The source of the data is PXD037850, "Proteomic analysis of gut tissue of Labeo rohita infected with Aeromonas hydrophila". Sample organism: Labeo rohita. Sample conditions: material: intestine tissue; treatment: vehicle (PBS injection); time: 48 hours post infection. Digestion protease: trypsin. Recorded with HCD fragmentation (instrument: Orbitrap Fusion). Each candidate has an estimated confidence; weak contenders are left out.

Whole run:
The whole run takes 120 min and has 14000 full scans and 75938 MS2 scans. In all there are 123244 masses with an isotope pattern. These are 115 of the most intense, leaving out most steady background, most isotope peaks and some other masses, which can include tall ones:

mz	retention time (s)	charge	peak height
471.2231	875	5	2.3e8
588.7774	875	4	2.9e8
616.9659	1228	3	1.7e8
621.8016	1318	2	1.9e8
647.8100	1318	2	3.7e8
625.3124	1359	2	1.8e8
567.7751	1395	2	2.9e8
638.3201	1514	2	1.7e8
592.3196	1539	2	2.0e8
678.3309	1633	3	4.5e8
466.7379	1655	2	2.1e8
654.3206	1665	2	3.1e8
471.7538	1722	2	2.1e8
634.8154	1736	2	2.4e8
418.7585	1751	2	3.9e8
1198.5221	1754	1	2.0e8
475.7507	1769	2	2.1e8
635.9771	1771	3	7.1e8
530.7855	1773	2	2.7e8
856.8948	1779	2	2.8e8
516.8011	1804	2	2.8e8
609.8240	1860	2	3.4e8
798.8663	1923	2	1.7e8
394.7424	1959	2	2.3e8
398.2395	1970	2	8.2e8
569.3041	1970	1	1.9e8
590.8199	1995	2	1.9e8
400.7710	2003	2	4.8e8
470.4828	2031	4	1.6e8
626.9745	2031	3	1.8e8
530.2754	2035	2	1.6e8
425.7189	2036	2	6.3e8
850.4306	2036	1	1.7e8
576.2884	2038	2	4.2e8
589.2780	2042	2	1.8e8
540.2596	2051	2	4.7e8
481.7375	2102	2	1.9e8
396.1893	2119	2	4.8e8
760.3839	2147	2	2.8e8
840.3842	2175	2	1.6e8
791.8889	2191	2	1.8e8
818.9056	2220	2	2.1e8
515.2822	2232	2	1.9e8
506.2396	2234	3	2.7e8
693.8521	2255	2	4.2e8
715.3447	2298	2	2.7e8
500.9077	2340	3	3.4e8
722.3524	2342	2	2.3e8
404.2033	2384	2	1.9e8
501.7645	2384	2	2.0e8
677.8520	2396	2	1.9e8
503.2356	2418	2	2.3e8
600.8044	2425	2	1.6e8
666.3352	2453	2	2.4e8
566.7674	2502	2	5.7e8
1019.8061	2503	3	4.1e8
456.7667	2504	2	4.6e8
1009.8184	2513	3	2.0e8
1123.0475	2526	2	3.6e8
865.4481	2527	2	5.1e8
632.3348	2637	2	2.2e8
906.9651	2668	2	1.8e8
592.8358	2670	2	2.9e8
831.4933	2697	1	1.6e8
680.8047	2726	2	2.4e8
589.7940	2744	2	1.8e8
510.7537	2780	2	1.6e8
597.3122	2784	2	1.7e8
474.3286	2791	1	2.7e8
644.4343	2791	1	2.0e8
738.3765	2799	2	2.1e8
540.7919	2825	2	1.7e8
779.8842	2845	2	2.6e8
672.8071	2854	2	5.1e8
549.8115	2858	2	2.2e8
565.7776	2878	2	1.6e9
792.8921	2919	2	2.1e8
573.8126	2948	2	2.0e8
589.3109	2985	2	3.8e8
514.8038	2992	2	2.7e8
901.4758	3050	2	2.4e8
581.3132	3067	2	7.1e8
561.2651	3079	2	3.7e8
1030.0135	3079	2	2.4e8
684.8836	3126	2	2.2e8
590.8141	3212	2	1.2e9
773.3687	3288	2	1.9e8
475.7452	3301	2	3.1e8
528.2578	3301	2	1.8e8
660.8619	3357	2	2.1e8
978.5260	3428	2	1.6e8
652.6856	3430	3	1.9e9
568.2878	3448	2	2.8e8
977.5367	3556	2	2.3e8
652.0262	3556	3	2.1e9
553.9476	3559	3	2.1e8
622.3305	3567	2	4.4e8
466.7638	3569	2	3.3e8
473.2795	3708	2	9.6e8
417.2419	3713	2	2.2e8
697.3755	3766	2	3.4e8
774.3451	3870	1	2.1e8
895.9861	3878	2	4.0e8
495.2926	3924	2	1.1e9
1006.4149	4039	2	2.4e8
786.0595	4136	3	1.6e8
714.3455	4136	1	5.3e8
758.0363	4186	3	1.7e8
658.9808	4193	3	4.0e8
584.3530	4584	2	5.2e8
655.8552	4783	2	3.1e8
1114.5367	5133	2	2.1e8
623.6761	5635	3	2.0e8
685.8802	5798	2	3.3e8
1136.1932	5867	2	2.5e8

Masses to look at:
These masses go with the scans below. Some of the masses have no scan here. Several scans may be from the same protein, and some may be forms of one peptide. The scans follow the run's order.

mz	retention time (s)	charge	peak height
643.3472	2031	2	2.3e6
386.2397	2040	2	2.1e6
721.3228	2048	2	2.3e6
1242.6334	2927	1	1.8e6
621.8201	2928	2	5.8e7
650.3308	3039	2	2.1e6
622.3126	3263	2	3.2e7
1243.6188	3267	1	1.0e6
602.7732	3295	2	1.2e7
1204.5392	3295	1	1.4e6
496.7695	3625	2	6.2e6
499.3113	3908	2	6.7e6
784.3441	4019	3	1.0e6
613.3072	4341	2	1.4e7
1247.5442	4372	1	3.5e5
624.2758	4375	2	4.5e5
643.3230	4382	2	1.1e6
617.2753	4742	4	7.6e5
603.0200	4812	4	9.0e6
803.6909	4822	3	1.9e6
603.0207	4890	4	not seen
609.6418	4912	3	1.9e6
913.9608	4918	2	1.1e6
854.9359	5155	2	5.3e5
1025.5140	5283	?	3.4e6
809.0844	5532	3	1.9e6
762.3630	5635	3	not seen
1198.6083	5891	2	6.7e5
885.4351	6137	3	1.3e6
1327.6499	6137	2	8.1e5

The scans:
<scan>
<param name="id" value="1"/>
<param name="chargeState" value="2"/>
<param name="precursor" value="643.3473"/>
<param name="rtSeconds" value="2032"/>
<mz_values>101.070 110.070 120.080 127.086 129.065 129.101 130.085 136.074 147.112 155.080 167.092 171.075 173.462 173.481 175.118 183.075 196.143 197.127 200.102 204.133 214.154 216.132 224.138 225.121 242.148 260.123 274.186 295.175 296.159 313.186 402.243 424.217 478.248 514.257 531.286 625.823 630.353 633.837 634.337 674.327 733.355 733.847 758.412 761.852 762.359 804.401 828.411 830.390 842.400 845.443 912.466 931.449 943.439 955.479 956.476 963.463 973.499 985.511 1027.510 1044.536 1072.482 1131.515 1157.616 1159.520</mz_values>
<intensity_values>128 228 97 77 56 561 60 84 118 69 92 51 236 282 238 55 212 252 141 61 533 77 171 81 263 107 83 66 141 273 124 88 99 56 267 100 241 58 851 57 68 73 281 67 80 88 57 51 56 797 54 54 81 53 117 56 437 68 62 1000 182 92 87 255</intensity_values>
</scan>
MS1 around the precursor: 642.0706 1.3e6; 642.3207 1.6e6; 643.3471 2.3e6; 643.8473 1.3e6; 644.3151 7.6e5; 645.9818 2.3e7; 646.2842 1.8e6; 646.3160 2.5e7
Call: QLAQSQVEQVR, 99%
Source protein: Diablo mitochondrial-like protein (ROHU_020446, A0A498N464)
Annotation: y(1)+ = 175.118, y(2)+ = 274.186, y(3)+ = 402.243, y(4)+ = 531.286, y(5)+ = 630.353, y(6)+ = 758.412, y(7)+ = 845.443, y(8)+ = 973.499, y(9)+ = 1044.536, y(10)+ = 1157.616, b(2)+ = 242.148, b(3)+ = 313.186, y(4)-NH3+ = 514.257, y(7)-NH3+ = 828.411, y(8)-NH3+ = 956.476, y(8)-H2O++ = 478.248, y(9)-NH3+ = 1027.510, b(2)-H2O+ = 224.138, b(2)-NH3+ = 225.121, b(3)-H2O+ = 295.175, b(3)-NH3+ = 296.159, b(4)-NH3+ = 424.217, a(1)+ = 101.070, a(2)+ = 214.154, p-H2O++ = 634.337, int AQ = 200.102

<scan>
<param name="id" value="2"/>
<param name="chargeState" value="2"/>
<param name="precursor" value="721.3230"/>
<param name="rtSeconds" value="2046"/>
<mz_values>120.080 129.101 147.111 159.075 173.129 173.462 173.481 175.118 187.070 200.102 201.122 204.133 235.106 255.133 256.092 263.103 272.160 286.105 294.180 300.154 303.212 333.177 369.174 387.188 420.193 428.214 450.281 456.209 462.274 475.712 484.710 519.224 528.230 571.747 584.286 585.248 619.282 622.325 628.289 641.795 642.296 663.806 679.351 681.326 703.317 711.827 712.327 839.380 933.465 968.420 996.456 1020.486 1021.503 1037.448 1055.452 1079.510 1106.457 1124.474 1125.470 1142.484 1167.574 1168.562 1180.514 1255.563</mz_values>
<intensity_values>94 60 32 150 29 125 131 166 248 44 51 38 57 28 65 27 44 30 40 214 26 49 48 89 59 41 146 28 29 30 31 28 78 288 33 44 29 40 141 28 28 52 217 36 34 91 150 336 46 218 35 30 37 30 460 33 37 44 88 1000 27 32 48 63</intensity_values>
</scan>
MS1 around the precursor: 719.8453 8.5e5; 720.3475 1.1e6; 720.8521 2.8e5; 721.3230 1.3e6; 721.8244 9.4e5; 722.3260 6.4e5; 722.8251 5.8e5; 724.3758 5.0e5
Call: DAISSEC[+57.0215]GGDFKR, 70%; or DALSSEC[+57.0215]GGDFKR, 30%
These differ only by I and L, which have the same mass.
Source protein: Annexin (ROHU_003274, A0A498NVQ5)
Annotation (top candidate): y(1)+ = 175.118, y(2)+ = 303.212, y(3)+ = 450.281, y(5)+ = 622.325, y(6)+ = 679.351, y(7)+ = 839.380, y(7)++ = 420.193, y(8)+ = 968.420, y(8)++ = 484.710, y(9)+ = 1055.452, y(9)++ = 528.230, y(10)+ = 1142.484, y(10)++ = 571.747, y(11)+ = 1255.563, y(11)++ = 628.289, y(12)++ = 663.806, b(2)+ = 187.070, b(3)+ = 300.154, b(4)+ = 387.188, y(8)-H2O++ = 475.712, y(9)-H2O+ = 1037.448, y(9)-H2O++ = 519.224, y(10)-H2O+ = 1124.474, y(11)-H2O++ = 619.282, b(4)-H2O+ = 369.174, b(5)-H2O+ = 456.209, b(6)-H2O+ = 585.248, a(2)+ = 159.075, a(3)+ = 272.160, int IS-CO = 173.129, int IS = 201.122, int DF-CO = 235.106, int DF = 263.103, imm. F = 120.080

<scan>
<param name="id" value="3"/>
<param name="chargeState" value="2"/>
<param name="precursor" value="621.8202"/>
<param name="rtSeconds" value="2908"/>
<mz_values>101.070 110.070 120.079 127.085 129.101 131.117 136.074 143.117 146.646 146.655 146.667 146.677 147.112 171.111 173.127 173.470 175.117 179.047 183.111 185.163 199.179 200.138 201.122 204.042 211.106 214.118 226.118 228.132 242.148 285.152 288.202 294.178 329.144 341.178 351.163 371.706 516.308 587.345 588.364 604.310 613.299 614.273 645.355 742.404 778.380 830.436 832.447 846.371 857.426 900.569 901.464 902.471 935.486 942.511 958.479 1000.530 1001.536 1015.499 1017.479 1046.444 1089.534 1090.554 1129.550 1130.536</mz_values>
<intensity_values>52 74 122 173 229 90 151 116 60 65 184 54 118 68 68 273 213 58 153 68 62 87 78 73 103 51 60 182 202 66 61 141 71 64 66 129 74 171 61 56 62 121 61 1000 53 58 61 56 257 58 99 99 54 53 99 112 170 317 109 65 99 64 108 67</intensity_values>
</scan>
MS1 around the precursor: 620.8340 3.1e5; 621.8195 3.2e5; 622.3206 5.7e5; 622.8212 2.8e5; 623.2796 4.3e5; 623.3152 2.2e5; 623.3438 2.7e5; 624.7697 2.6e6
Call: LNGTDPEEVIR, 99%
Source protein: Myosin regulatory light polypeptide 9 (ROHU_015016, A0A498NQV2)
Annotation: y(1)+ = 175.117, y(2)+ = 288.202, y(4)+ = 516.308, y(5)+ = 645.355, y(6)+ = 742.404, y(6)++ = 371.706, y(7)+ = 857.426, y(8)+ = 958.479, y(9)+ = 1015.499, y(10)+ = 1129.550, b(2)+ = 228.132, b(3)+ = 285.152, b(2)-NH3+ = 211.106, a(2)+ = 200.138, p-NH3++ = 613.299

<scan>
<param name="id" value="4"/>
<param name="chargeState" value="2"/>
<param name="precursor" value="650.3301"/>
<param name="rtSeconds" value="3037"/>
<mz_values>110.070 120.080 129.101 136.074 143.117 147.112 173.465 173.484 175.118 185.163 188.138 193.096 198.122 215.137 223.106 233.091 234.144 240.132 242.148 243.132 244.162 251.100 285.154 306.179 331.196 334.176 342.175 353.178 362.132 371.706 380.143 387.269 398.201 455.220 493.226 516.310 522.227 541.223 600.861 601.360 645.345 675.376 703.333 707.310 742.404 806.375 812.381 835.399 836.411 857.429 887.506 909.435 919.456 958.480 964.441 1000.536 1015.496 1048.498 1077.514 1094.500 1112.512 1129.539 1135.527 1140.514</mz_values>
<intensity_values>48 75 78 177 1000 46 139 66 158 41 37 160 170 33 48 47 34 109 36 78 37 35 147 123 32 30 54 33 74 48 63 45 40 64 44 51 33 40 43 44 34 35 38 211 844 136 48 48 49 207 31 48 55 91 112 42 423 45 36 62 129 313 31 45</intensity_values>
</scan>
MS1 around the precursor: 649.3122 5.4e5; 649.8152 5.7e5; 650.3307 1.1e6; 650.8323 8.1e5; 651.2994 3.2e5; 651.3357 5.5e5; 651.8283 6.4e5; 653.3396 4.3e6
Against scan 3, this peptide measures about 57.02 Da heavier. Shared peaks include scan 3's y(4)+, y(5)+, y(6)+, y(6)++, y(7)+, y(8)+, y(9)+ and y(10)+. Moved by the same mass: scan 3's b(2)+ to 285.154, b(3)+ to 342.175.
Call: [+57.0215]-LNGTDPEEVIR, 85%
Source protein: Myosin regulatory light polypeptide 9 (ROHU_015016, A0A498NQV2)
Annotation: y(1)+ = 175.118, y(3)+ = 387.269, y(4)+ = 516.310, y(5)+ = 645.345, y(6)+ = 742.404, y(6)++ = 371.706, y(7)+ = 857.429, y(8)+ = 958.480, y(9)+ = 1015.496, y(10)+ = 1129.539, b(2)+ = 285.154, b(3)+ = 342.175, y(10)-NH3+ = 1112.512, b(5)-NH3+ = 541.223, a(1)+ = 143.117

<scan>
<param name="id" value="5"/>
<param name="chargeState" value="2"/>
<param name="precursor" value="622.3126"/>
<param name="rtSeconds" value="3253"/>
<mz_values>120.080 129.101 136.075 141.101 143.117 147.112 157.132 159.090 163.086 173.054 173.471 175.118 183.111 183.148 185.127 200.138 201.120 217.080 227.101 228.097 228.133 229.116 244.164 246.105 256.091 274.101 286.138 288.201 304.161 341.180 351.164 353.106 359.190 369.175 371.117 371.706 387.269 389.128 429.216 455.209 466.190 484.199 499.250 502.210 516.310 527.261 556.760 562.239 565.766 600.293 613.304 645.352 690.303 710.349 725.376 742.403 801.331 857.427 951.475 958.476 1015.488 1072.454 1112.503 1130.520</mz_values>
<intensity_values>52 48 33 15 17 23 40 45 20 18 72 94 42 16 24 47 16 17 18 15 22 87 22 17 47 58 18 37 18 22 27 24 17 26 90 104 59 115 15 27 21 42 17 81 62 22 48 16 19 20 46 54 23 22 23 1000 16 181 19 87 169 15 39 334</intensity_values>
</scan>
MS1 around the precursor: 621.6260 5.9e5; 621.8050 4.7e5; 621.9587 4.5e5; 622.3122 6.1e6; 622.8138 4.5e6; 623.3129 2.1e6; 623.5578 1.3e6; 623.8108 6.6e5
Compared with scan 3, this peptide measures about 0.98 Da heavier. Shared peaks include that scan's y(1)+, y(2)+, y(4)+, y(5)+, y(6)+, y(6)++, y(7)+ and y(8)+. Moved by the same mass: scan 3's b(2)+ to 229.116, b(3)+ to 286.138, y(10)+ to 1130.520.
Call: LN[+0.9840]GTDPEEVIR, 99%
Source protein: Myosin regulatory light polypeptide 9 (ROHU_015016, A0A498NQV2)
Annotation: y(1)+ = 175.118, y(2)+ = 288.201, y(3)+ = 387.269, y(4)+ = 516.310, y(5)+ = 645.352, y(6)+ = 742.403, y(6)++ = 371.706, y(7)+ = 857.427, y(7)++ = 429.216, y(8)+ = 958.476, y(10)+ = 1130.520, y(10)++ = 565.766, b(2)+ = 229.116, b(3)+ = 286.138, b(5)+ = 502.210, y(6)-NH3+ = 725.376, y(9)-H2O++ = 499.250, y(10)-H2O+ = 1112.503, y(10)-H2O++ = 556.760, b(4)-H2O+ = 369.175, b(5)-H2O+ = 484.199, a(2)+ = 201.120, p-H2O++ = 613.304, int N[+0.9840]G = 173.054, int TD = 217.080, int PE = 227.101, int N[+0.9840]GT-H2O = 256.091, int N[+0.9840]GT = 274.101, int N[+0.9840]GTD = 389.128, int PEEV = 455.209

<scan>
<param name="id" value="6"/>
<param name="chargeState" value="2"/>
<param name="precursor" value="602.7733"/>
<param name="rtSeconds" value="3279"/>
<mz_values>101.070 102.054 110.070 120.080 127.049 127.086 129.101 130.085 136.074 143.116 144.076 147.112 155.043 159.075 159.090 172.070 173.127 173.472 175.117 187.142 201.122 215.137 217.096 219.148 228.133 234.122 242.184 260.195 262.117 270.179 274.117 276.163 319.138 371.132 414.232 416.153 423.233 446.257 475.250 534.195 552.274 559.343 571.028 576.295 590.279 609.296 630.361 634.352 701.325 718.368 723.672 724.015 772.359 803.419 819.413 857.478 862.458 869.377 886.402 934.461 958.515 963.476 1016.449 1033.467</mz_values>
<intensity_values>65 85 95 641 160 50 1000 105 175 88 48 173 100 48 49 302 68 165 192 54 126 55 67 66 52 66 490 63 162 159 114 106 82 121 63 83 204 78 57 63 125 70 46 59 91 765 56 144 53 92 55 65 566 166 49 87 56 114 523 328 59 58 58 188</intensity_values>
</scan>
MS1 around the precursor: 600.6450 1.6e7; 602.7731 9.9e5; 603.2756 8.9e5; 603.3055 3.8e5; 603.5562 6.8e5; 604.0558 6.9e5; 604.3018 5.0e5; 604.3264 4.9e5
Call: GNFNYGEFTR, 99%
Source protein: a variant or close relative of Myosin regulatory light polypeptide 9 (ROHU_015016, A0A498NQV2)
Annotation: y(1)+ = 175.117, y(2)+ = 276.163, y(3)+ = 423.233, y(4)+ = 552.274, y(5)+ = 609.296, y(6)+ = 772.359, y(7)+ = 886.402, y(8)+ = 1033.467, b(2)+ = 172.070, b(3)+ = 319.138, y(7)-NH3+ = 869.377, y(8)-NH3+ = 1016.449, b(2)-NH3+ = 155.043, b(4)-NH3+ = 416.153, a(2)+ = 144.076, int NF-CO = 234.122, int NF = 262.117, imm. E = 102.054, imm. F = 120.080, imm. Y = 136.074

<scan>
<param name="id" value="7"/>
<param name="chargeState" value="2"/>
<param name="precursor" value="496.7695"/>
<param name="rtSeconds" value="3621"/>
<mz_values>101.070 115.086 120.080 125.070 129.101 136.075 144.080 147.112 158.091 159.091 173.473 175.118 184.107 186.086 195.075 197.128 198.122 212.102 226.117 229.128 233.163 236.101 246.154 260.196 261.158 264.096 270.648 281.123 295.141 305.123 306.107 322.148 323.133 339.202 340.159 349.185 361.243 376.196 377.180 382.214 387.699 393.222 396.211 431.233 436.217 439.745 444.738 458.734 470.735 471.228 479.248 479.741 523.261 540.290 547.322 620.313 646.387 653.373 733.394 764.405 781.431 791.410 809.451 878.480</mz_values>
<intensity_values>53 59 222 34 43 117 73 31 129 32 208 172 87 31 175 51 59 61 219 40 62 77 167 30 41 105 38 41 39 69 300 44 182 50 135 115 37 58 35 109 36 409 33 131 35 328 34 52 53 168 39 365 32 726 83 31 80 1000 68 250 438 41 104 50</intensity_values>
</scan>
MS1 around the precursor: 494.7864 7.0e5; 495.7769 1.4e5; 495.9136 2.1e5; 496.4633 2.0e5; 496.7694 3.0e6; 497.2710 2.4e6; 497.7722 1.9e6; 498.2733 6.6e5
Call: NPQLFFAR, 99%
Source protein: Annexin (ROHU_003274, A0A498NVQ5)
Annotation: y(1)+ = 175.118, y(2)+ = 246.154, y(3)+ = 393.222, y(4)+ = 540.290, y(4)++ = 270.648, y(5)+ = 653.373, y(6)+ = 781.431, y(7)+ = 878.480, y(7)++ = 439.745, b(2)+ = 212.102, b(3)+ = 340.159, y(1)-NH3+ = 158.091, y(2)-NH3+ = 229.128, y(3)-NH3+ = 376.196, y(4)-NH3+ = 523.261, y(6)-NH3+ = 764.405, y(7)-NH3++ = 431.233, b(2)-NH3+ = 195.075, b(3)-H2O+ = 322.148, b(3)-NH3+ = 323.133, b(4)-NH3+ = 436.217, a(2)+ = 184.107, int PQ-CO = 198.122, int PQ = 226.117, int LF-CO = 233.163, int LF = 261.158, int FF = 295.141, int PQL = 339.202, imm. Q = 101.070, imm. F = 120.080

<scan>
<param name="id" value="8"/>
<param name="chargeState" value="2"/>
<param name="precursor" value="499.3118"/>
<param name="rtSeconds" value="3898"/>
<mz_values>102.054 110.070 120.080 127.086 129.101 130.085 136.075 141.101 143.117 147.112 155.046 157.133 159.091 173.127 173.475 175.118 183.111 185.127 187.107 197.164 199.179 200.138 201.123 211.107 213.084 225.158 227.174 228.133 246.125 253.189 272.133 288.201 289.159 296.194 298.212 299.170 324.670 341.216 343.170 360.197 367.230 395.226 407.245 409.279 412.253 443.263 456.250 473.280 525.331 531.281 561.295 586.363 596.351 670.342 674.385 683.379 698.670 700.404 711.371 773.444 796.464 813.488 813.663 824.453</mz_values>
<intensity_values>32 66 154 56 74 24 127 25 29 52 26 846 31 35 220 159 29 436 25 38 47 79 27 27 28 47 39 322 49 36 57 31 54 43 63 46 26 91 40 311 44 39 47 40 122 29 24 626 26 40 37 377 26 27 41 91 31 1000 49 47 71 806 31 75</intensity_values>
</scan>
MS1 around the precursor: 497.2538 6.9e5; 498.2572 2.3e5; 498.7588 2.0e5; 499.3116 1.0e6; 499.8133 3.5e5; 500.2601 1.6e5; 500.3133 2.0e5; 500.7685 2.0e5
Call: AIINILANR, 99%
Source protein: Annexin (ROHU_003274, A0A498NVQ5)
Annotation: y(1)+ = 175.118, y(2)+ = 289.159, y(3)+ = 360.197, y(4)+ = 473.280, y(5)+ = 586.363, y(6)+ = 700.404, y(7)+ = 813.488, y(7)++ = 407.245, b(2)+ = 185.127, b(3)+ = 298.212, b(4)+ = 412.253, b(5)+ = 525.331, y(2)-NH3+ = 272.133, y(3)-NH3+ = 343.170, y(4)-NH3+ = 456.250, y(6)-NH3+ = 683.379, y(7)-NH3+ = 796.464, b(4)-NH3+ = 395.226, a(2)+ = 157.133, int II-CO = 199.179, int IN-CO = 200.138, int II = 227.174, int IN = 228.133, int LAN = 299.170, int IIN = 341.216

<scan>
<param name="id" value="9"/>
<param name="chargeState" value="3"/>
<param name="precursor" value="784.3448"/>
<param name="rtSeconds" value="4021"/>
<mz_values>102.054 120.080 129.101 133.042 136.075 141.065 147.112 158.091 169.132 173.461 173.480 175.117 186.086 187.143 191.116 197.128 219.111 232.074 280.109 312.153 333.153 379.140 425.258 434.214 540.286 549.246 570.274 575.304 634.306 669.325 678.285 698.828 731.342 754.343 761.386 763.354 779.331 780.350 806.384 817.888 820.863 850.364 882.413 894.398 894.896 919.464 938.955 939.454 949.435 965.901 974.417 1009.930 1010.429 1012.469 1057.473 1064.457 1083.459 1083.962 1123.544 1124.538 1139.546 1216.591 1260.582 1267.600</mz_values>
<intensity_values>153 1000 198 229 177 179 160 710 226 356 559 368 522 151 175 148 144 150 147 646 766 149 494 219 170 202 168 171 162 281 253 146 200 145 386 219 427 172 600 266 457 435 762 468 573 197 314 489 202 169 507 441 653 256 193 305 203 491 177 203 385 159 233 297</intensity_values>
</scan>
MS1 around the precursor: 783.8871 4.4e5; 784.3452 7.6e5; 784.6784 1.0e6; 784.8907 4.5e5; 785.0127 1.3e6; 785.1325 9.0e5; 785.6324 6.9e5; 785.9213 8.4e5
Call: NAFAC[+57.0215]FDEEGSGFIHEDHLR, 99%
Source protein: a variant or close relative of Myosin regulatory light polypeptide 9 (ROHU_015016, A0A498NQV2)
Annotation: y(1)+ = 175.117, y(3)+ = 425.258, y(4)+ = 540.286, y(5)+ = 669.325, y(6)+ = 806.384, y(7)+ = 919.464, y(9)+ = 1123.544, y(11)+ = 1267.600, y(11)++ = 634.306, y(12)++ = 698.828, y(13)++ = 763.354, y(14)++ = 820.863, y(15)++ = 894.398, y(16)++ = 974.417, y(17)++ = 1009.930, y(18)++ = 1083.459, b(2)+ = 186.086, b(3)+ = 333.153, y(13)-H2O++ = 754.343, y(16)-NH3++ = 965.901, a(2)+ = 158.091, int AF-CO = 191.116, int AF = 219.111, int AC[+57.0215] = 232.074, int FAC[+57.0215] = 379.140, imm. E = 102.054, imm. F = 120.080, imm. C(cam) = 133.042, y(15)++ 13C = 894.896, y(17)++ 13C = 1010.429, y(18)++ 13C = 1083.962, y(9)+ 13C = 1124.538

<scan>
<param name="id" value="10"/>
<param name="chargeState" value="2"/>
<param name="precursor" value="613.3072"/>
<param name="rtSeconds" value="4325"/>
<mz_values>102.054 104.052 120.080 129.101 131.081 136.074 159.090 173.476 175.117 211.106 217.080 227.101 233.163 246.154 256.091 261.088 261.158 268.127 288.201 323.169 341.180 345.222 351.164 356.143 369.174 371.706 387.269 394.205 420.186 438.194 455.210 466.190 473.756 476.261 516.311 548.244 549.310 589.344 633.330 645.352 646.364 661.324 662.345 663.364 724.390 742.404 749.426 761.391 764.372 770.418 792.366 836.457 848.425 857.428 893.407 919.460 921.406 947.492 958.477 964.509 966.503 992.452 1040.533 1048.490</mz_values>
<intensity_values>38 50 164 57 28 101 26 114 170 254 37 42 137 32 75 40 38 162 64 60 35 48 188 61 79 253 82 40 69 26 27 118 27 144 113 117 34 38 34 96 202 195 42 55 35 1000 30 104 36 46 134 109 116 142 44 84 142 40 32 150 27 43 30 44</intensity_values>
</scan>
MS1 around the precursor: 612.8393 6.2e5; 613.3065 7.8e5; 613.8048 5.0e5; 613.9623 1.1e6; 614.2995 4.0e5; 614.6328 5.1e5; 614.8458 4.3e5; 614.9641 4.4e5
Relative to scan 3, this peptide measures about 17.03 Da lighter. Shared peaks include scan 3's y(1)+, y(2)+, y(4)+, y(5)+, y(6)+, y(6)++, y(7)+ and y(8)+. Moved by the same mass: that scan's b(2)+ to 211.106, b(3)+ to 268.127.
Call: LN[-17.0265]GTDPEEVIR, 75%
Source protein: Myosin regulatory light polypeptide 9 (ROHU_015016, A0A498NQV2), if the peptide is right
Annotation: y(1)+ = 175.117, y(2)+ = 288.201, y(3)+ = 387.269, y(4)+ = 516.311, y(5)+ = 645.352, y(6)+ = 742.404, y(6)++ = 371.706, y(7)+ = 857.428, y(8)+ = 958.477, b(2)+ = 211.106, b(3)+ = 268.127, b(4)+ = 369.174, y(6)-H2O+ = 724.390, y(10)-NH3++ = 548.244, b(4)-H2O+ = 351.164, b(5)-H2O+ = 466.190, a(4)+ = 341.180, int TD = 217.080, int PE = 227.101, int N[-17.0265]GT = 256.091, int PEE = 356.143, int PEEV = 455.210, imm. E = 102.054

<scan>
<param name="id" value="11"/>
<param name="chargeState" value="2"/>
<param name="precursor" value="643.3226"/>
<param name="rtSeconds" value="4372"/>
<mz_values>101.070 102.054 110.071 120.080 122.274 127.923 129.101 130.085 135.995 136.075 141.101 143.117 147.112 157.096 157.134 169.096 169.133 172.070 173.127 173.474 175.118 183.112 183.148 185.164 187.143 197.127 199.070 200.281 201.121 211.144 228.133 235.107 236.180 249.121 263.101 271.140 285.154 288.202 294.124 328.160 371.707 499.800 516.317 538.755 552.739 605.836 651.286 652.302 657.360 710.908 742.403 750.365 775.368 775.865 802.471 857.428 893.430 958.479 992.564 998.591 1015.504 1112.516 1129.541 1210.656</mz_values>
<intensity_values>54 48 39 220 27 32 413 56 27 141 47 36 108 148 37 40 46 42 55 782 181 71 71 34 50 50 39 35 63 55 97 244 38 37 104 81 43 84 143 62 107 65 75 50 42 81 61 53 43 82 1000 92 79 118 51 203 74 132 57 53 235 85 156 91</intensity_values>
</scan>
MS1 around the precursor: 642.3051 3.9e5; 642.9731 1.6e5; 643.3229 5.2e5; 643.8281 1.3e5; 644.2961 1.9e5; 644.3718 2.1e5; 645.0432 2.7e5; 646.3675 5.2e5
Compared with scan 4, the neutral mass is about 14.02 Da lighter. Recurring here: scan 4's y(1)+, y(4)+, y(6)+, y(6)++, y(7)+, y(8)+, y(9)+ and y(10)+. Shifted by that mass: that scan's b(2)+ to 271.140, b(3)+ to 328.160.
Call: [+43.0058]-LNGTDPEEVIR, 90%
Source protein: Myosin regulatory light polypeptide 9 (ROHU_015016, A0A498NQV2)
Annotation: y(1)+ = 175.118, y(2)+ = 288.202, y(4)+ = 516.317, y(6)+ = 742.403, y(6)++ = 371.707, y(7)+ = 857.428, y(8)+ = 958.479, y(9)+ = 1015.504, y(10)+ = 1129.541, b(1)+ = 157.096, b(2)+ = 271.140, b(3)+ = 328.160, y(10)-NH3+ = 1112.516, a(1)+ = 129.101, int NG = 172.070, imm. E = 102.054

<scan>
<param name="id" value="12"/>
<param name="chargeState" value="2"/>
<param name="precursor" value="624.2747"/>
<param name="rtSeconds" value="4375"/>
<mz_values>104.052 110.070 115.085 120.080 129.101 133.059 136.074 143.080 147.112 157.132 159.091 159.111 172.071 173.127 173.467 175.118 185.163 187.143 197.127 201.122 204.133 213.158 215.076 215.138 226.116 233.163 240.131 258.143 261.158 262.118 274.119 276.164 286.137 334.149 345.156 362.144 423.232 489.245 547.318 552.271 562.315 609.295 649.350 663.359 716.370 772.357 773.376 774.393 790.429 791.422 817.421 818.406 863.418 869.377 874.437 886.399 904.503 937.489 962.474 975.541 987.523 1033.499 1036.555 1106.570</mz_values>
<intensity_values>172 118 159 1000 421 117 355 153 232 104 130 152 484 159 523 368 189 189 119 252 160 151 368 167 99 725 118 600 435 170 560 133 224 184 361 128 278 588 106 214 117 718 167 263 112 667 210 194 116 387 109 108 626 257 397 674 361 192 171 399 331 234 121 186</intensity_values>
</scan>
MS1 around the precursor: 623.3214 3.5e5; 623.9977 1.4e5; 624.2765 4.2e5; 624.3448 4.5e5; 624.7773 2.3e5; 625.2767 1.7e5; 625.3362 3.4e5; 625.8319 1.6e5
Compared with scan 6, this peptide measures about 43.00 Da heavier. The peaks in common include that scan's y(1)+, y(2)+, y(3)+, y(4)+, y(5)+, y(6)+ and y(7)+. Moved by the same mass: that scan's b(2)+ to 215.076, b(3)+ to 362.144.
Call: [+43.0058]-GNFNYGEFTR, 85%
Source protein: a variant or close relative of Myosin regulatory light polypeptide 9 (ROHU_015016, A0A498NQV2)
Annotation: y(1)+ = 175.118, y(2)+ = 276.164, y(3)+ = 423.232, y(4)+ = 552.271, y(5)+ = 609.295, y(6)+ = 772.357, y(7)+ = 886.399, b(2)+ = 215.076, b(3)+ = 362.144, y(7)-NH3+ = 869.377, a(3)+ = 334.149, imm. F = 120.080, imm. Y = 136.074

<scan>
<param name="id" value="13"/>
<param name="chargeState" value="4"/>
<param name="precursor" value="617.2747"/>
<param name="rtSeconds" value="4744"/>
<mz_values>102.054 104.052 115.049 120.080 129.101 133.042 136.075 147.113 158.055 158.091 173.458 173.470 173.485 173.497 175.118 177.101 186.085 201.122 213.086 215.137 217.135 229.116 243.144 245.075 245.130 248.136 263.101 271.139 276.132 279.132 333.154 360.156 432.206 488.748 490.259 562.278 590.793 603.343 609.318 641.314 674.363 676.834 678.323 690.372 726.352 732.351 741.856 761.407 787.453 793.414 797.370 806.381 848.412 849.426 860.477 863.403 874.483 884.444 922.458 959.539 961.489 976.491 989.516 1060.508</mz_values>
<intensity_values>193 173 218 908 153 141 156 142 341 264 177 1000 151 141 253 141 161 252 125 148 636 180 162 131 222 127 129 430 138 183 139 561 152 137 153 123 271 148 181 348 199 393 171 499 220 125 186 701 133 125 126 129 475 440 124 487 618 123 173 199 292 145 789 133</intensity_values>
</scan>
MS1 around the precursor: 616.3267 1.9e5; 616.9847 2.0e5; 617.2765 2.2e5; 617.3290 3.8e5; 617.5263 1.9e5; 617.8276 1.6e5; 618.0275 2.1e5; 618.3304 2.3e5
Call: NAFTC[+57.0215]FDEEATGFIHEDH[+57.0215]LR, 50%; or NAFTC[+57.0215]FDEEATGFIHE[+57.0215]DHLR, 10%; or NAFTC[+57.0215]FDEEATGFIHED[+57.0215]HLR, 5%; or NAFTC[+57.0215]FDEEATGFIH[+57.0215]EDHLR, 5%
Positional isomers that this scan does not fully resolve.
Source protein: Myosin regulatory light polypeptide 9 (ROHU_015016, A0A498NQV2), if the peptide is right
Annotation (top candidate): y(1)+ = 175.118, y(5)+ = 726.352, y(6)+ = 863.403, y(6)++ = 432.206, y(7)+ = 976.491, y(7)++ = 488.748, y(8)++ = 562.278, y(9)++ = 590.793, y(10)++ = 641.314, y(11)++ = 676.834, b(2)+ = 186.085, b(3)+ = 333.154, y(12)-H2O++ = 732.351, y(13)-NH3++ = 797.370, a(2)+ = 158.091, imm. E = 102.054, imm. F = 120.080, imm. C(cam) = 133.042

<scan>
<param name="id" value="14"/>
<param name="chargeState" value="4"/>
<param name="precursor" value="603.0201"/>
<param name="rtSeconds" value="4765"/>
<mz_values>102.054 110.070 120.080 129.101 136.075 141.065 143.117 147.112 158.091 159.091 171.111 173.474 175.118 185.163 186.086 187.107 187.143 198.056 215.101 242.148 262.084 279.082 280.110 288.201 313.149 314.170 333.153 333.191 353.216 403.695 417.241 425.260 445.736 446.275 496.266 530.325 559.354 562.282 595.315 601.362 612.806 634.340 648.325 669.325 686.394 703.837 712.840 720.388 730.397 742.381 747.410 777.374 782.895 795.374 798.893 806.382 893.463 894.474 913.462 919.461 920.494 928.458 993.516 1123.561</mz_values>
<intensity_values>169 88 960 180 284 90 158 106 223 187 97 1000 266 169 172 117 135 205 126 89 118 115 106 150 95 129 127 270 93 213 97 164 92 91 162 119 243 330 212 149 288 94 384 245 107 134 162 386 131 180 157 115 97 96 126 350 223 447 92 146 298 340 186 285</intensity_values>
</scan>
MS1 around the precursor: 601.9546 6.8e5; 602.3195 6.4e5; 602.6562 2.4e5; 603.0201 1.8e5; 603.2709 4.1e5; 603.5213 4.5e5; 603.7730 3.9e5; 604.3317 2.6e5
Call: NAFTC[+57.0215]FDEEATGFIHEDHLR, 99%
Source protein: Myosin regulatory light polypeptide 9 (ROHU_015016, A0A498NQV2)
Annotation: y(1)+ = 175.118, y(2)+ = 288.201, y(3)+ = 425.260, y(5)+ = 669.325, y(6)+ = 806.382, y(6)++ = 403.695, y(7)+ = 919.461, y(9)+ = 1123.561, y(9)++ = 562.282, y(10)++ = 612.806, y(11)++ = 648.325, y(12)++ = 712.840, y(13)++ = 777.374, b(2)+ = 186.086, b(3)+ = 333.153, y(12)-H2O++ = 703.837, a(2)+ = 158.091, imm. E = 102.054, imm. H = 110.070, imm. F = 120.080

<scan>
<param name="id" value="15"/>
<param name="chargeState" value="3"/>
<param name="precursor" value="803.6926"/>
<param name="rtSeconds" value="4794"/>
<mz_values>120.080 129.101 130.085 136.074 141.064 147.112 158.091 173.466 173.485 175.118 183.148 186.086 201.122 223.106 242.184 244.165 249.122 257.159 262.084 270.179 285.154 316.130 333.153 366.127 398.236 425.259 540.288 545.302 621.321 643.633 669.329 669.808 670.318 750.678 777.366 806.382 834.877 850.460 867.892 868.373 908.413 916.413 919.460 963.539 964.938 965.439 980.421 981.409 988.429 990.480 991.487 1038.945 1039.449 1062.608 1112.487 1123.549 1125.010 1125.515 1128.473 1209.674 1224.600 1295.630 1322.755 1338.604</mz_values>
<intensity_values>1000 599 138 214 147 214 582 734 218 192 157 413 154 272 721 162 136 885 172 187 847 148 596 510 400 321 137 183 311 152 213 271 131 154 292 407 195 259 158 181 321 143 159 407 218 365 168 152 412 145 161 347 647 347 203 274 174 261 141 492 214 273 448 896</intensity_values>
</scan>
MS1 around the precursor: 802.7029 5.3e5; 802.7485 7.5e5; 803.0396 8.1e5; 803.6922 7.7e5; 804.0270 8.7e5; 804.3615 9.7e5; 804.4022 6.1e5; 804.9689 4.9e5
The same neutral mass as scan 14, at another charge and at about the same time. Recurring here: scan 14's b(3)+, y(1)+, y(3)+, y(5)+, y(6)+, y(7)+, y(9)+ and y(13)++.
Call: NAFTC[+57.0215]FDEEATGFIHEDHLR, 99%
Source protein: Myosin regulatory light polypeptide 9 (ROHU_015016, A0A498NQV2)
Annotation: y(1)+ = 175.118, y(3)+ = 425.259, y(4)+ = 540.288, y(5)+ = 669.329, y(6)+ = 806.382, y(7)+ = 919.460, y(9)+ = 1123.549, y(10)+ = 1224.600, y(11)+ = 1295.630, y(13)++ = 777.366, y(14)++ = 834.877, y(15)++ = 908.413, y(16)++ = 988.429, y(17)++ = 1038.945, y(18)++ = 1112.487, b(2)+ = 186.086, b(3)+ = 333.153, b(3)-NH3+ = 316.130, a(2)+ = 158.091, imm. F = 120.080, y(17)++ 13C = 1039.449

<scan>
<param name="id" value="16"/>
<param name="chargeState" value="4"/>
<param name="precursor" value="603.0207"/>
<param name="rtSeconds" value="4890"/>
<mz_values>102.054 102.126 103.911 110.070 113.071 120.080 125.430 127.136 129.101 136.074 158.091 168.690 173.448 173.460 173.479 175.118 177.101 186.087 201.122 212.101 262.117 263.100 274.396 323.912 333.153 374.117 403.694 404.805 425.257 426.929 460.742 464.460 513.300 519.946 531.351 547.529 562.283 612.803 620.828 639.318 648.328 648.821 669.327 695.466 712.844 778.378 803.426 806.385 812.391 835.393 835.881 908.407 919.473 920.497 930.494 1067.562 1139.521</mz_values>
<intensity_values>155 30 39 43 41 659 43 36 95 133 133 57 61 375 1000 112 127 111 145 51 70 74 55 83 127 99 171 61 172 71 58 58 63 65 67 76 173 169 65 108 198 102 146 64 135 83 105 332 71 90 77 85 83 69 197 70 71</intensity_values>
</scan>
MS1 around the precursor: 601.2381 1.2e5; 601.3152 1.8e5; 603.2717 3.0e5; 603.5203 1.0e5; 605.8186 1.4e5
Same neutral mass as scan 15, in a different charge state, but 2 min later. The peaks in common include scan 15's b(2)+, b(3)+, y(1)+, y(3)+, y(5)+, y(6)+, y(7)+ and y(15)++.
Call: NAFTC[+57.0215]FDEEATGFIHEDHLR, 99%
Source protein: Myosin regulatory light polypeptide 9 (ROHU_015016, A0A498NQV2)
Annotation: y(1)+ = 175.118, y(3)+ = 425.257, y(5)+ = 669.327, y(6)+ = 806.385, y(6)++ = 403.694, y(7)+ = 919.473, y(9)++ = 562.283, y(10)++ = 612.803, y(11)++ = 648.328, y(12)++ = 712.844, y(15)++ = 908.407, b(2)+ = 186.087, b(3)+ = 333.153, y(11)-H2O++ = 639.318, a(2)+ = 158.091, int FD = 263.100, int DEE = 374.117, imm. E = 102.054, imm. H = 110.070, imm. F = 120.080

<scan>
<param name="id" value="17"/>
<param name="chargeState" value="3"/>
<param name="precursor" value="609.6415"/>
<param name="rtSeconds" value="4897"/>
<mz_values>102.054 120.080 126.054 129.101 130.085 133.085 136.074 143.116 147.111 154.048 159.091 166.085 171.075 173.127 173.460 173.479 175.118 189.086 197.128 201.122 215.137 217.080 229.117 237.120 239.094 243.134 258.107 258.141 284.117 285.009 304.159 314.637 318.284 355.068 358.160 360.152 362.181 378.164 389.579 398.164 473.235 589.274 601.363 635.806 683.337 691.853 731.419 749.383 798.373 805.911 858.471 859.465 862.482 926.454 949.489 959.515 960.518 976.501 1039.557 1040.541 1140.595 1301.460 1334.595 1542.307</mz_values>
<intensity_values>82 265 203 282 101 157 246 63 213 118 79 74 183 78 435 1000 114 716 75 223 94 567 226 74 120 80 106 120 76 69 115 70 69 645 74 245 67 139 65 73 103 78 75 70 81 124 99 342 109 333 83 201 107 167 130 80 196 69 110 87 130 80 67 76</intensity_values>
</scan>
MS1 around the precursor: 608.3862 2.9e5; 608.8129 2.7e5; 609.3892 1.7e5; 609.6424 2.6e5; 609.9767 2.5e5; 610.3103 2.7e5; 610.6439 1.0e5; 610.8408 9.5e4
Call: SEIDLETIKDMYLEK, 99%
Source protein: Annexin (ROHU_003274, A0A498NVQ5)
Annotation: y(1)+ = 147.111, y(5)+ = 683.337, y(6)+ = 798.373, y(7)+ = 926.454, y(8)+ = 1039.557, y(9)+ = 1140.595, y(11)++ = 691.853, y(12)++ = 749.383, y(13)++ = 805.911, b(2)+ = 217.080, y(1)-H2O+ = 129.101, y(1)-NH3+ = 130.085, y(2)-H2O+ = 258.141, a(2)+ = 189.086, int EID = 358.160, imm. E = 102.054, imm. Y = 136.074

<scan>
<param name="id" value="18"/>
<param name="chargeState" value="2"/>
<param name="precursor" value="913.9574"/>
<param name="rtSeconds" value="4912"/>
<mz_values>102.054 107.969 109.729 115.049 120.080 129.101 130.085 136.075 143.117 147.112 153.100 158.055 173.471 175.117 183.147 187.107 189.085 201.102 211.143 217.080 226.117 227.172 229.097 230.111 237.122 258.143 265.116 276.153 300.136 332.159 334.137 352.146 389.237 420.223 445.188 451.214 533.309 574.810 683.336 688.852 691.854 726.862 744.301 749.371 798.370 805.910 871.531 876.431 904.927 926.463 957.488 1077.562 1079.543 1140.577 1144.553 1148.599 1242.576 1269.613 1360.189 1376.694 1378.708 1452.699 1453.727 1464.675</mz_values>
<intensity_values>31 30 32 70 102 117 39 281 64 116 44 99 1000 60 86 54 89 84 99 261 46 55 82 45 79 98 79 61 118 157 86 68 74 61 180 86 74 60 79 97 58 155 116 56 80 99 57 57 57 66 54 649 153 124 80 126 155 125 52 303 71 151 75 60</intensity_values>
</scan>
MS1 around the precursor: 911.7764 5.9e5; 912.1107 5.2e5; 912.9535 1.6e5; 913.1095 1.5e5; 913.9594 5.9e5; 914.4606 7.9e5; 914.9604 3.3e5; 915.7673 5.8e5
The same neutral mass as scan 17, at another charge and at about the same time. The peaks in common include that scan's y(1)+, y(5)+, y(6)+, y(7)+, y(9)+, y(11)++, y(12)++ and y(13)++.
Call: SEIDLETIKDMYLEK, 99%
Source protein: Annexin (ROHU_003274, A0A498NVQ5)
Annotation: y(1)+ = 147.112, y(2)+ = 276.153, y(3)+ = 389.237, y(5)+ = 683.336, y(6)+ = 798.370, y(7)+ = 926.463, y(9)+ = 1140.577, y(10)+ = 1269.613, y(11)++ = 691.854, y(12)++ = 749.371, y(13)++ = 805.910, b(2)+ = 217.080, b(4)+ = 445.188, b(10)+ = 1144.553, y(1)-H2O+ = 129.101, y(1)-NH3+ = 130.085, y(2)-H2O+ = 258.143, a(2)+ = 189.085, p-H2O++ = 904.927, imm. E = 102.054, imm. Y = 136.075

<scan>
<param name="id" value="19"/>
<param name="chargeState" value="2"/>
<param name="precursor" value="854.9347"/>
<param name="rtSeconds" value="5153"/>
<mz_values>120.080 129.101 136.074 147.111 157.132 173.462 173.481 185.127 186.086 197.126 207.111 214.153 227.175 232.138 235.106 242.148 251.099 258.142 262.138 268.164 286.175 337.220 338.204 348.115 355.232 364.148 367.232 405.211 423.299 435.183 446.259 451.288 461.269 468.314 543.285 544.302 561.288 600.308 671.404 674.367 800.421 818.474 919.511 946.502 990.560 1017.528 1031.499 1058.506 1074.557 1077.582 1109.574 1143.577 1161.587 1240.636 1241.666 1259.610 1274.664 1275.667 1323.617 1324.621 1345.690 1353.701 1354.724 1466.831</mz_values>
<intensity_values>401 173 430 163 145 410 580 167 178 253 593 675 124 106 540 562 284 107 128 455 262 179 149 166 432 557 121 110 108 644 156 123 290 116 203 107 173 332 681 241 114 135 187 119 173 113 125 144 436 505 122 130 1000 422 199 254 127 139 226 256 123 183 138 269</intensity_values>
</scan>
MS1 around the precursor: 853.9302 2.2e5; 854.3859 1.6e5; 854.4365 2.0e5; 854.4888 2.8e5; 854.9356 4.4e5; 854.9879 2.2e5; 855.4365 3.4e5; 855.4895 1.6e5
Call: AYEAISGTEILDAIDK, 99%
Source protein: Annexin (ROHU_003274, A0A498NVQ5)
Annotation: y(1)+ = 147.111, y(2)+ = 262.138, y(4)+ = 446.259, y(5)+ = 561.288, y(6)+ = 674.367, y(9)+ = 1017.528, y(10)+ = 1074.557, y(11)+ = 1161.587, y(12)+ = 1274.664, y(13)+ = 1345.690, b(2)+ = 235.106, b(3)+ = 364.148, b(4)+ = 435.183, y(1)-H2O+ = 129.101, y(11)-H2O+ = 1143.577, a(2)+ = 207.111, int ISG = 258.142, imm. Y = 136.074, y(12)+ 13C = 1275.667
Probable co-eluting peptide: QILLYSATFPISVQK/2 at m/z 854.49, with b(2)+ = 242.148, b(3)+ = 355.232, y(4)+ = 461.269, b(4)+ = 468.314, y(6)+ = 671.404, y(7)+ = 818.474, y(8)+ = 919.511, y(10)+ = 1077.582

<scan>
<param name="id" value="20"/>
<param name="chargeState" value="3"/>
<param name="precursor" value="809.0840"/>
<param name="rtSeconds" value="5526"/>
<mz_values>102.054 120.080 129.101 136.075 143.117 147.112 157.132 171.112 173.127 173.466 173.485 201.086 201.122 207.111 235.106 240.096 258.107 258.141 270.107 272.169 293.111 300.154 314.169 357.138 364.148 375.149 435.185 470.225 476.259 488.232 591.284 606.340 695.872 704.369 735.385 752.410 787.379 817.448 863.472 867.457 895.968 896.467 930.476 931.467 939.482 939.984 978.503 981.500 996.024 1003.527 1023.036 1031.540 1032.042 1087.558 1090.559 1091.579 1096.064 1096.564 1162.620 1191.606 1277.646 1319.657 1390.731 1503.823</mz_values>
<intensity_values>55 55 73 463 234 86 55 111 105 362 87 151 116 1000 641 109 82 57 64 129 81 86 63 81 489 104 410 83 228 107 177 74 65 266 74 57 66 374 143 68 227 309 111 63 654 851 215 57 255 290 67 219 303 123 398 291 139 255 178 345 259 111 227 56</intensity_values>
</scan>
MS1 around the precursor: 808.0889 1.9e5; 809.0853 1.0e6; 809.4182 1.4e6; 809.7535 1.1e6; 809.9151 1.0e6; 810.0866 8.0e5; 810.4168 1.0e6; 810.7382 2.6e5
Against scan 19, this peptide measures about 716.38 Da heavier. Shared peaks include that scan's b(2)+, b(3)+, b(4)+ and y(1)+. Moved by the same mass: scan 19's y(2)+ to 978.503 (y(9)+ here), y(4)+ to 1162.620 (y(11)+ here), y(5)+ to 1277.646 (y(12)+ here), y(6)+ to 1390.731 (y(13)+ here).
Call: AYEAISGTEILDAIDKETSGTLK, 99%
Source protein: Annexin (ROHU_003274, A0A498NVQ5)
Annotation: y(1)+ = 147.112, y(6)+ = 606.340, y(7)+ = 735.385, y(8)+ = 863.472, y(9)+ = 978.503, y(10)+ = 1091.579, y(11)+ = 1162.620, y(12)+ = 1277.646, y(13)+ = 1390.731, y(13)++ = 695.872, y(14)+ = 1503.823, y(14)++ = 752.410, y(16)++ = 867.457, y(17)++ = 895.968, y(18)++ = 939.482, y(19)++ = 996.024, y(20)++ = 1031.540, y(21)++ = 1096.064, b(2)+ = 235.106, b(3)+ = 364.148, b(4)+ = 435.185, y(1)-H2O+ = 129.101, y(4)-NH3++ = 201.122, y(18)-H2O++ = 930.476, y(20)-NH3++ = 1023.036, y(21)-NH3++ = 1087.558, a(2)+ = 207.111, int EA = 201.086, int KE = 258.141, int YE = 293.111, int EAI = 314.169, int SGTE = 375.149, imm. E = 102.054, imm. Y = 136.075, y(17)++ 13C = 896.467, y(18)++ 13C = 939.984, y(20)++ 13C = 1032.042, y(21)++ 13C = 1096.564
Probable co-eluting peptide: GIEQTSWLLDGFPR/2 at m/z 809.91, with b(2)+ = 171.112, y(2)+ = 272.169, b(3)+ = 300.154, y(4)+ = 476.259, y(5)+ = 591.284, y(6)+ = 704.369, y(7)+ = 817.448, y(8)+ = 1003.527, y(9)+ = 1090.559, y(10)+ = 1191.606, y(11)+ = 1319.657

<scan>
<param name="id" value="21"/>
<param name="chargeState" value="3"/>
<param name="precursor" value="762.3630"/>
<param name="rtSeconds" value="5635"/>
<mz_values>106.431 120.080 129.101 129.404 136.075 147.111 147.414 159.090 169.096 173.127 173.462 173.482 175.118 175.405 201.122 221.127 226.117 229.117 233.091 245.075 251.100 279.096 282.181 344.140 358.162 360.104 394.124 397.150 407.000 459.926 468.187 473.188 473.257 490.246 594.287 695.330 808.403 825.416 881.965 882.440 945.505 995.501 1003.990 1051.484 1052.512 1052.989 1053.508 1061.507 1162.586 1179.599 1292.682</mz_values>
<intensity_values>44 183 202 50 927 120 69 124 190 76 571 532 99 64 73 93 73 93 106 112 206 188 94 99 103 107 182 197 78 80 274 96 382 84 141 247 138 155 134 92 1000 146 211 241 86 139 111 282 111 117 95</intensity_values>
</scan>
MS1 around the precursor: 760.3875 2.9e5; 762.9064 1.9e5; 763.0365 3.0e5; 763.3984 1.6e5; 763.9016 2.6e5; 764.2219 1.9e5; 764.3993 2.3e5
Call: YDDELEEVLKNELTGNFEK, 99%
Source protein: a variant or close relative of Annexin (ROHU_003274, A0A498NVQ5)
Annotation: y(1)+ = 147.111, y(5)+ = 594.287, y(6)+ = 695.330, y(7)+ = 808.403, y(9)+ = 1051.484, y(10)+ = 1179.599, y(11)+ = 1292.682, y(14)++ = 825.416, y(15)++ = 881.965, y(17)++ = 1003.990, y(18)++ = 1061.507, b(2)+ = 279.096, b(3)+ = 394.124, y(1)-H2O+ = 129.101, y(10)-NH3+ = 1162.586, y(17)-NH3++ = 995.501, y(18)-H2O++ = 1052.512, y(18)-NH3++ = 1052.989, a(2)+ = 251.100, int DDE = 360.104, int DDEL = 473.188, imm. F = 120.080, imm. Y = 136.075

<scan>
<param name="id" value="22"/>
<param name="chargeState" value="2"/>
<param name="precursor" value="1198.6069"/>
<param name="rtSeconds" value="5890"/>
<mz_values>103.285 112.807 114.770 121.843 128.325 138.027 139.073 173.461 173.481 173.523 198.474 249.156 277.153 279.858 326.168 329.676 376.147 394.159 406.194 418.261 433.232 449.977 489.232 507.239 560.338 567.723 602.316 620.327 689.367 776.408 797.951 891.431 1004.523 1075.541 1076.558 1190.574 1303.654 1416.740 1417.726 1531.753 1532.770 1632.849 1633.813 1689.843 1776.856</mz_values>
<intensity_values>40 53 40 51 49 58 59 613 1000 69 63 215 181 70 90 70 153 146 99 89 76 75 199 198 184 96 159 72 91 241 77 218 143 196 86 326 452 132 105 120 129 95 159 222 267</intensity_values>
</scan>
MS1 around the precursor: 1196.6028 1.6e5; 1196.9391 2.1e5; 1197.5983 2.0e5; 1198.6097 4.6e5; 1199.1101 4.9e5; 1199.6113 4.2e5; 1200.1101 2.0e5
Call: IYETLSGTDILDAIDSEAAGTLK, 99%
Source protein: a variant or close relative of Annexin (ROHU_003274, A0A498NVQ5)
Annotation: y(4)+ = 418.261, y(6)+ = 560.338, y(7)+ = 689.367, y(8)+ = 776.408, y(9)+ = 891.431, y(10)+ = 1004.523, y(12)+ = 1190.574, y(13)+ = 1303.654, y(14)+ = 1416.740, y(15)+ = 1531.753, y(16)+ = 1632.849, y(17)+ = 1689.843, y(18)+ = 1776.856, b(2)+ = 277.153, b(3)+ = 406.194, b(4)+ = 507.239, b(5)+ = 620.327, b(4)-H2O+ = 489.232, b(5)-H2O+ = 602.316, b(10)-H2O+ = 1075.541, a(2)+ = 249.156, int YET-H2O = 376.147, int YET = 394.159, y(15)+ 13C = 1532.770

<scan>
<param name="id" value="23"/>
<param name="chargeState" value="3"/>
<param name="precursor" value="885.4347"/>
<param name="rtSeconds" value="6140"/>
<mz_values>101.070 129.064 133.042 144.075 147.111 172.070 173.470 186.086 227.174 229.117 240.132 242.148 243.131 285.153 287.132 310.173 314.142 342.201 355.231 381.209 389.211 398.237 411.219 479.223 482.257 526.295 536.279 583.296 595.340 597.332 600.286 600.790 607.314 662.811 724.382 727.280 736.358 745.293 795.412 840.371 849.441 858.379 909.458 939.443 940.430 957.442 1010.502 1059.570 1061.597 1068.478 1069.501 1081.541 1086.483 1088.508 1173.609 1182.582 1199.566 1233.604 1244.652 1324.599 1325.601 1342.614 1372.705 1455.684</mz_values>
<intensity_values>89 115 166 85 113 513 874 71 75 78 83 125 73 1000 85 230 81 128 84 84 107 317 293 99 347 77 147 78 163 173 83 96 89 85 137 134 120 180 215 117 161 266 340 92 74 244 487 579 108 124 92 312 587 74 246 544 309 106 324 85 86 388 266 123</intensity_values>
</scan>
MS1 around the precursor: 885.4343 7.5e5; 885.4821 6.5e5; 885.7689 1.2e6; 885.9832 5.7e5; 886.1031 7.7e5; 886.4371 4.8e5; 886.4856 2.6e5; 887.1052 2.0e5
Call: GAGTDEDVLVEILC[+57.0215]TATNAEIATYK, 99%
Source protein: Annexin (ROHU_003274, A0A498NVQ5)
Annotation: y(1)+ = 147.111, y(2)+ = 310.173, y(3)+ = 411.219, y(4)+ = 482.257, y(5)+ = 595.340, y(6)+ = 724.382, y(7)+ = 795.412, y(8)+ = 909.458, y(9)+ = 1010.502, y(10)+ = 1081.541, y(11)+ = 1182.582, y(12)+ = 1342.614, y(13)+ = 1455.684, b(2)+ = 129.064, b(3)+ = 186.086, b(4)+ = 287.132, b(8)+ = 745.293, b(9)+ = 858.379, b(10)+ = 957.442, b(11)+ = 1086.483, b(12)+ = 1199.566, y(7)-H2O++ = 389.211, y(12)-H2O+ = 1324.599, y(12)-NH3+ = 1325.601, y(12)-H2O++ = 662.811, b(8)-H2O+ = 727.280, b(9)-H2O+ = 840.371, b(11)-H2O+ = 1068.478, a(2)+ = 101.070, int IL = 227.174, int VE = 229.117, int EI = 243.131, int LVE = 342.201, imm. C(cam) = 133.042

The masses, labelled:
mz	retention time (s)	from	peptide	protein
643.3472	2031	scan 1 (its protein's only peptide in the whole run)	QLAQSQVEQVR	Diablo mitochondrial-like protein (A0A498N464) (rests on one peptide)
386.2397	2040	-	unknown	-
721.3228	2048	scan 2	DAISSEC[+57.0215]GGDFKR (I or L uncertain)	Annexin (A0A498NVQ5)
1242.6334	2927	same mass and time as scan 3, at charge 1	LNGTDPEEVIR	Myosin regulatory light polypeptide 9 (A0A498NQV2)
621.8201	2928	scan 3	LNGTDPEEVIR	Myosin regulatory light polypeptide 9 (A0A498NQV2)
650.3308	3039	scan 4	[+57.0215]-LNGTDPEEVIR	Myosin regulatory light polypeptide 9 (A0A498NQV2)
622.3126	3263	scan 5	LN[+0.9840]GTDPEEVIR	Myosin regulatory light polypeptide 9 (A0A498NQV2)
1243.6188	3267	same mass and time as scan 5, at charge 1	LN[+0.9840]GTDPEEVIR	Myosin regulatory light polypeptide 9 (A0A498NQV2)
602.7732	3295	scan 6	GNFNYGEFTR	a variant or close relative of Myosin regulatory light polypeptide 9 (A0A498NQV2)
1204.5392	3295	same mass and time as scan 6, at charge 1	GNFNYGEFTR	a variant or close relative of Myosin regulatory light polypeptide 9 (A0A498NQV2)
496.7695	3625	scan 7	NPQLFFAR	Annexin (A0A498NVQ5)
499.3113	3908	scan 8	AIINILANR	Annexin (A0A498NVQ5)
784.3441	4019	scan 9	NAFAC[+57.0215]FDEEGSGFIHEDHLR	a variant or close relative of Myosin regulatory light polypeptide 9 (A0A498NQV2)
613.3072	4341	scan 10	LN[-17.0265]GTDPEEVIR (uncertain)	Myosin regulatory light polypeptide 9 (A0A498NQV2), if the peptide is right
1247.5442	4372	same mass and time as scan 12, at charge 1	[+43.0058]-GNFNYGEFTR	a variant or close relative of Myosin regulatory light polypeptide 9 (A0A498NQV2)
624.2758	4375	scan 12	[+43.0058]-GNFNYGEFTR	a variant or close relative of Myosin regulatory light polypeptide 9 (A0A498NQV2)
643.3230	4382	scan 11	[+43.0058]-LNGTDPEEVIR	Myosin regulatory light polypeptide 9 (A0A498NQV2)
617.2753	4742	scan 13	NAFTC[+57.0215]FDEEATGFIHEDH[+57.0215]LR (only a guess)	Myosin regulatory light polypeptide 9 (A0A498NQV2), if the peptide is right
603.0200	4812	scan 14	NAFTC[+57.0215]FDEEATGFIHEDHLR	Myosin regulatory light polypeptide 9 (A0A498NQV2)
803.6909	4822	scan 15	NAFTC[+57.0215]FDEEATGFIHEDHLR	Myosin regulatory light polypeptide 9 (A0A498NQV2)
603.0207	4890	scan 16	NAFTC[+57.0215]FDEEATGFIHEDHLR	Myosin regulatory light polypeptide 9 (A0A498NQV2)
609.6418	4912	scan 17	SEIDLETIKDMYLEK	Annexin (A0A498NVQ5)
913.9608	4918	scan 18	SEIDLETIKDMYLEK	Annexin (A0A498NVQ5)
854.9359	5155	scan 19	AYEAISGTEILDAIDK	Annexin (A0A498NVQ5)
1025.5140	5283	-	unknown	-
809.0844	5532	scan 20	AYEAISGTEILDAIDKETSGTLK	Annexin (A0A498NVQ5)
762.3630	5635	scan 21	YDDELEEVLKNELTGNFEK	a variant or close relative of Annexin (A0A498NVQ5)
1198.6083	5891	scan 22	IYETLSGTDILDAIDSEAAGTLK	a variant or close relative of Annexin (A0A498NVQ5)
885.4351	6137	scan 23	GAGTDEDVLVEILC[+57.0215]TATNAEIATYK	Annexin (A0A498NVQ5)
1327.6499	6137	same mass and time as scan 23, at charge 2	GAGTDEDVLVEILC[+57.0215]TATNAEIATYK	Annexin (A0A498NVQ5)

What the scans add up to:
- Scans 2, 7, 8, 17, 18, 19, 20, 21, 22 and 23: 9 peptides of Annexin (ROHU_003274, A0A498NVQ5) or of its close relatives.
- Scans 3, 4, 5, 6, 9, 11, 12, 14, 15 and 16: 4 peptides of Myosin regulatory light polypeptide 9 (ROHU_015016, A0A498NQV2) or of its close relatives. Scans 10 and 13 may belong here too.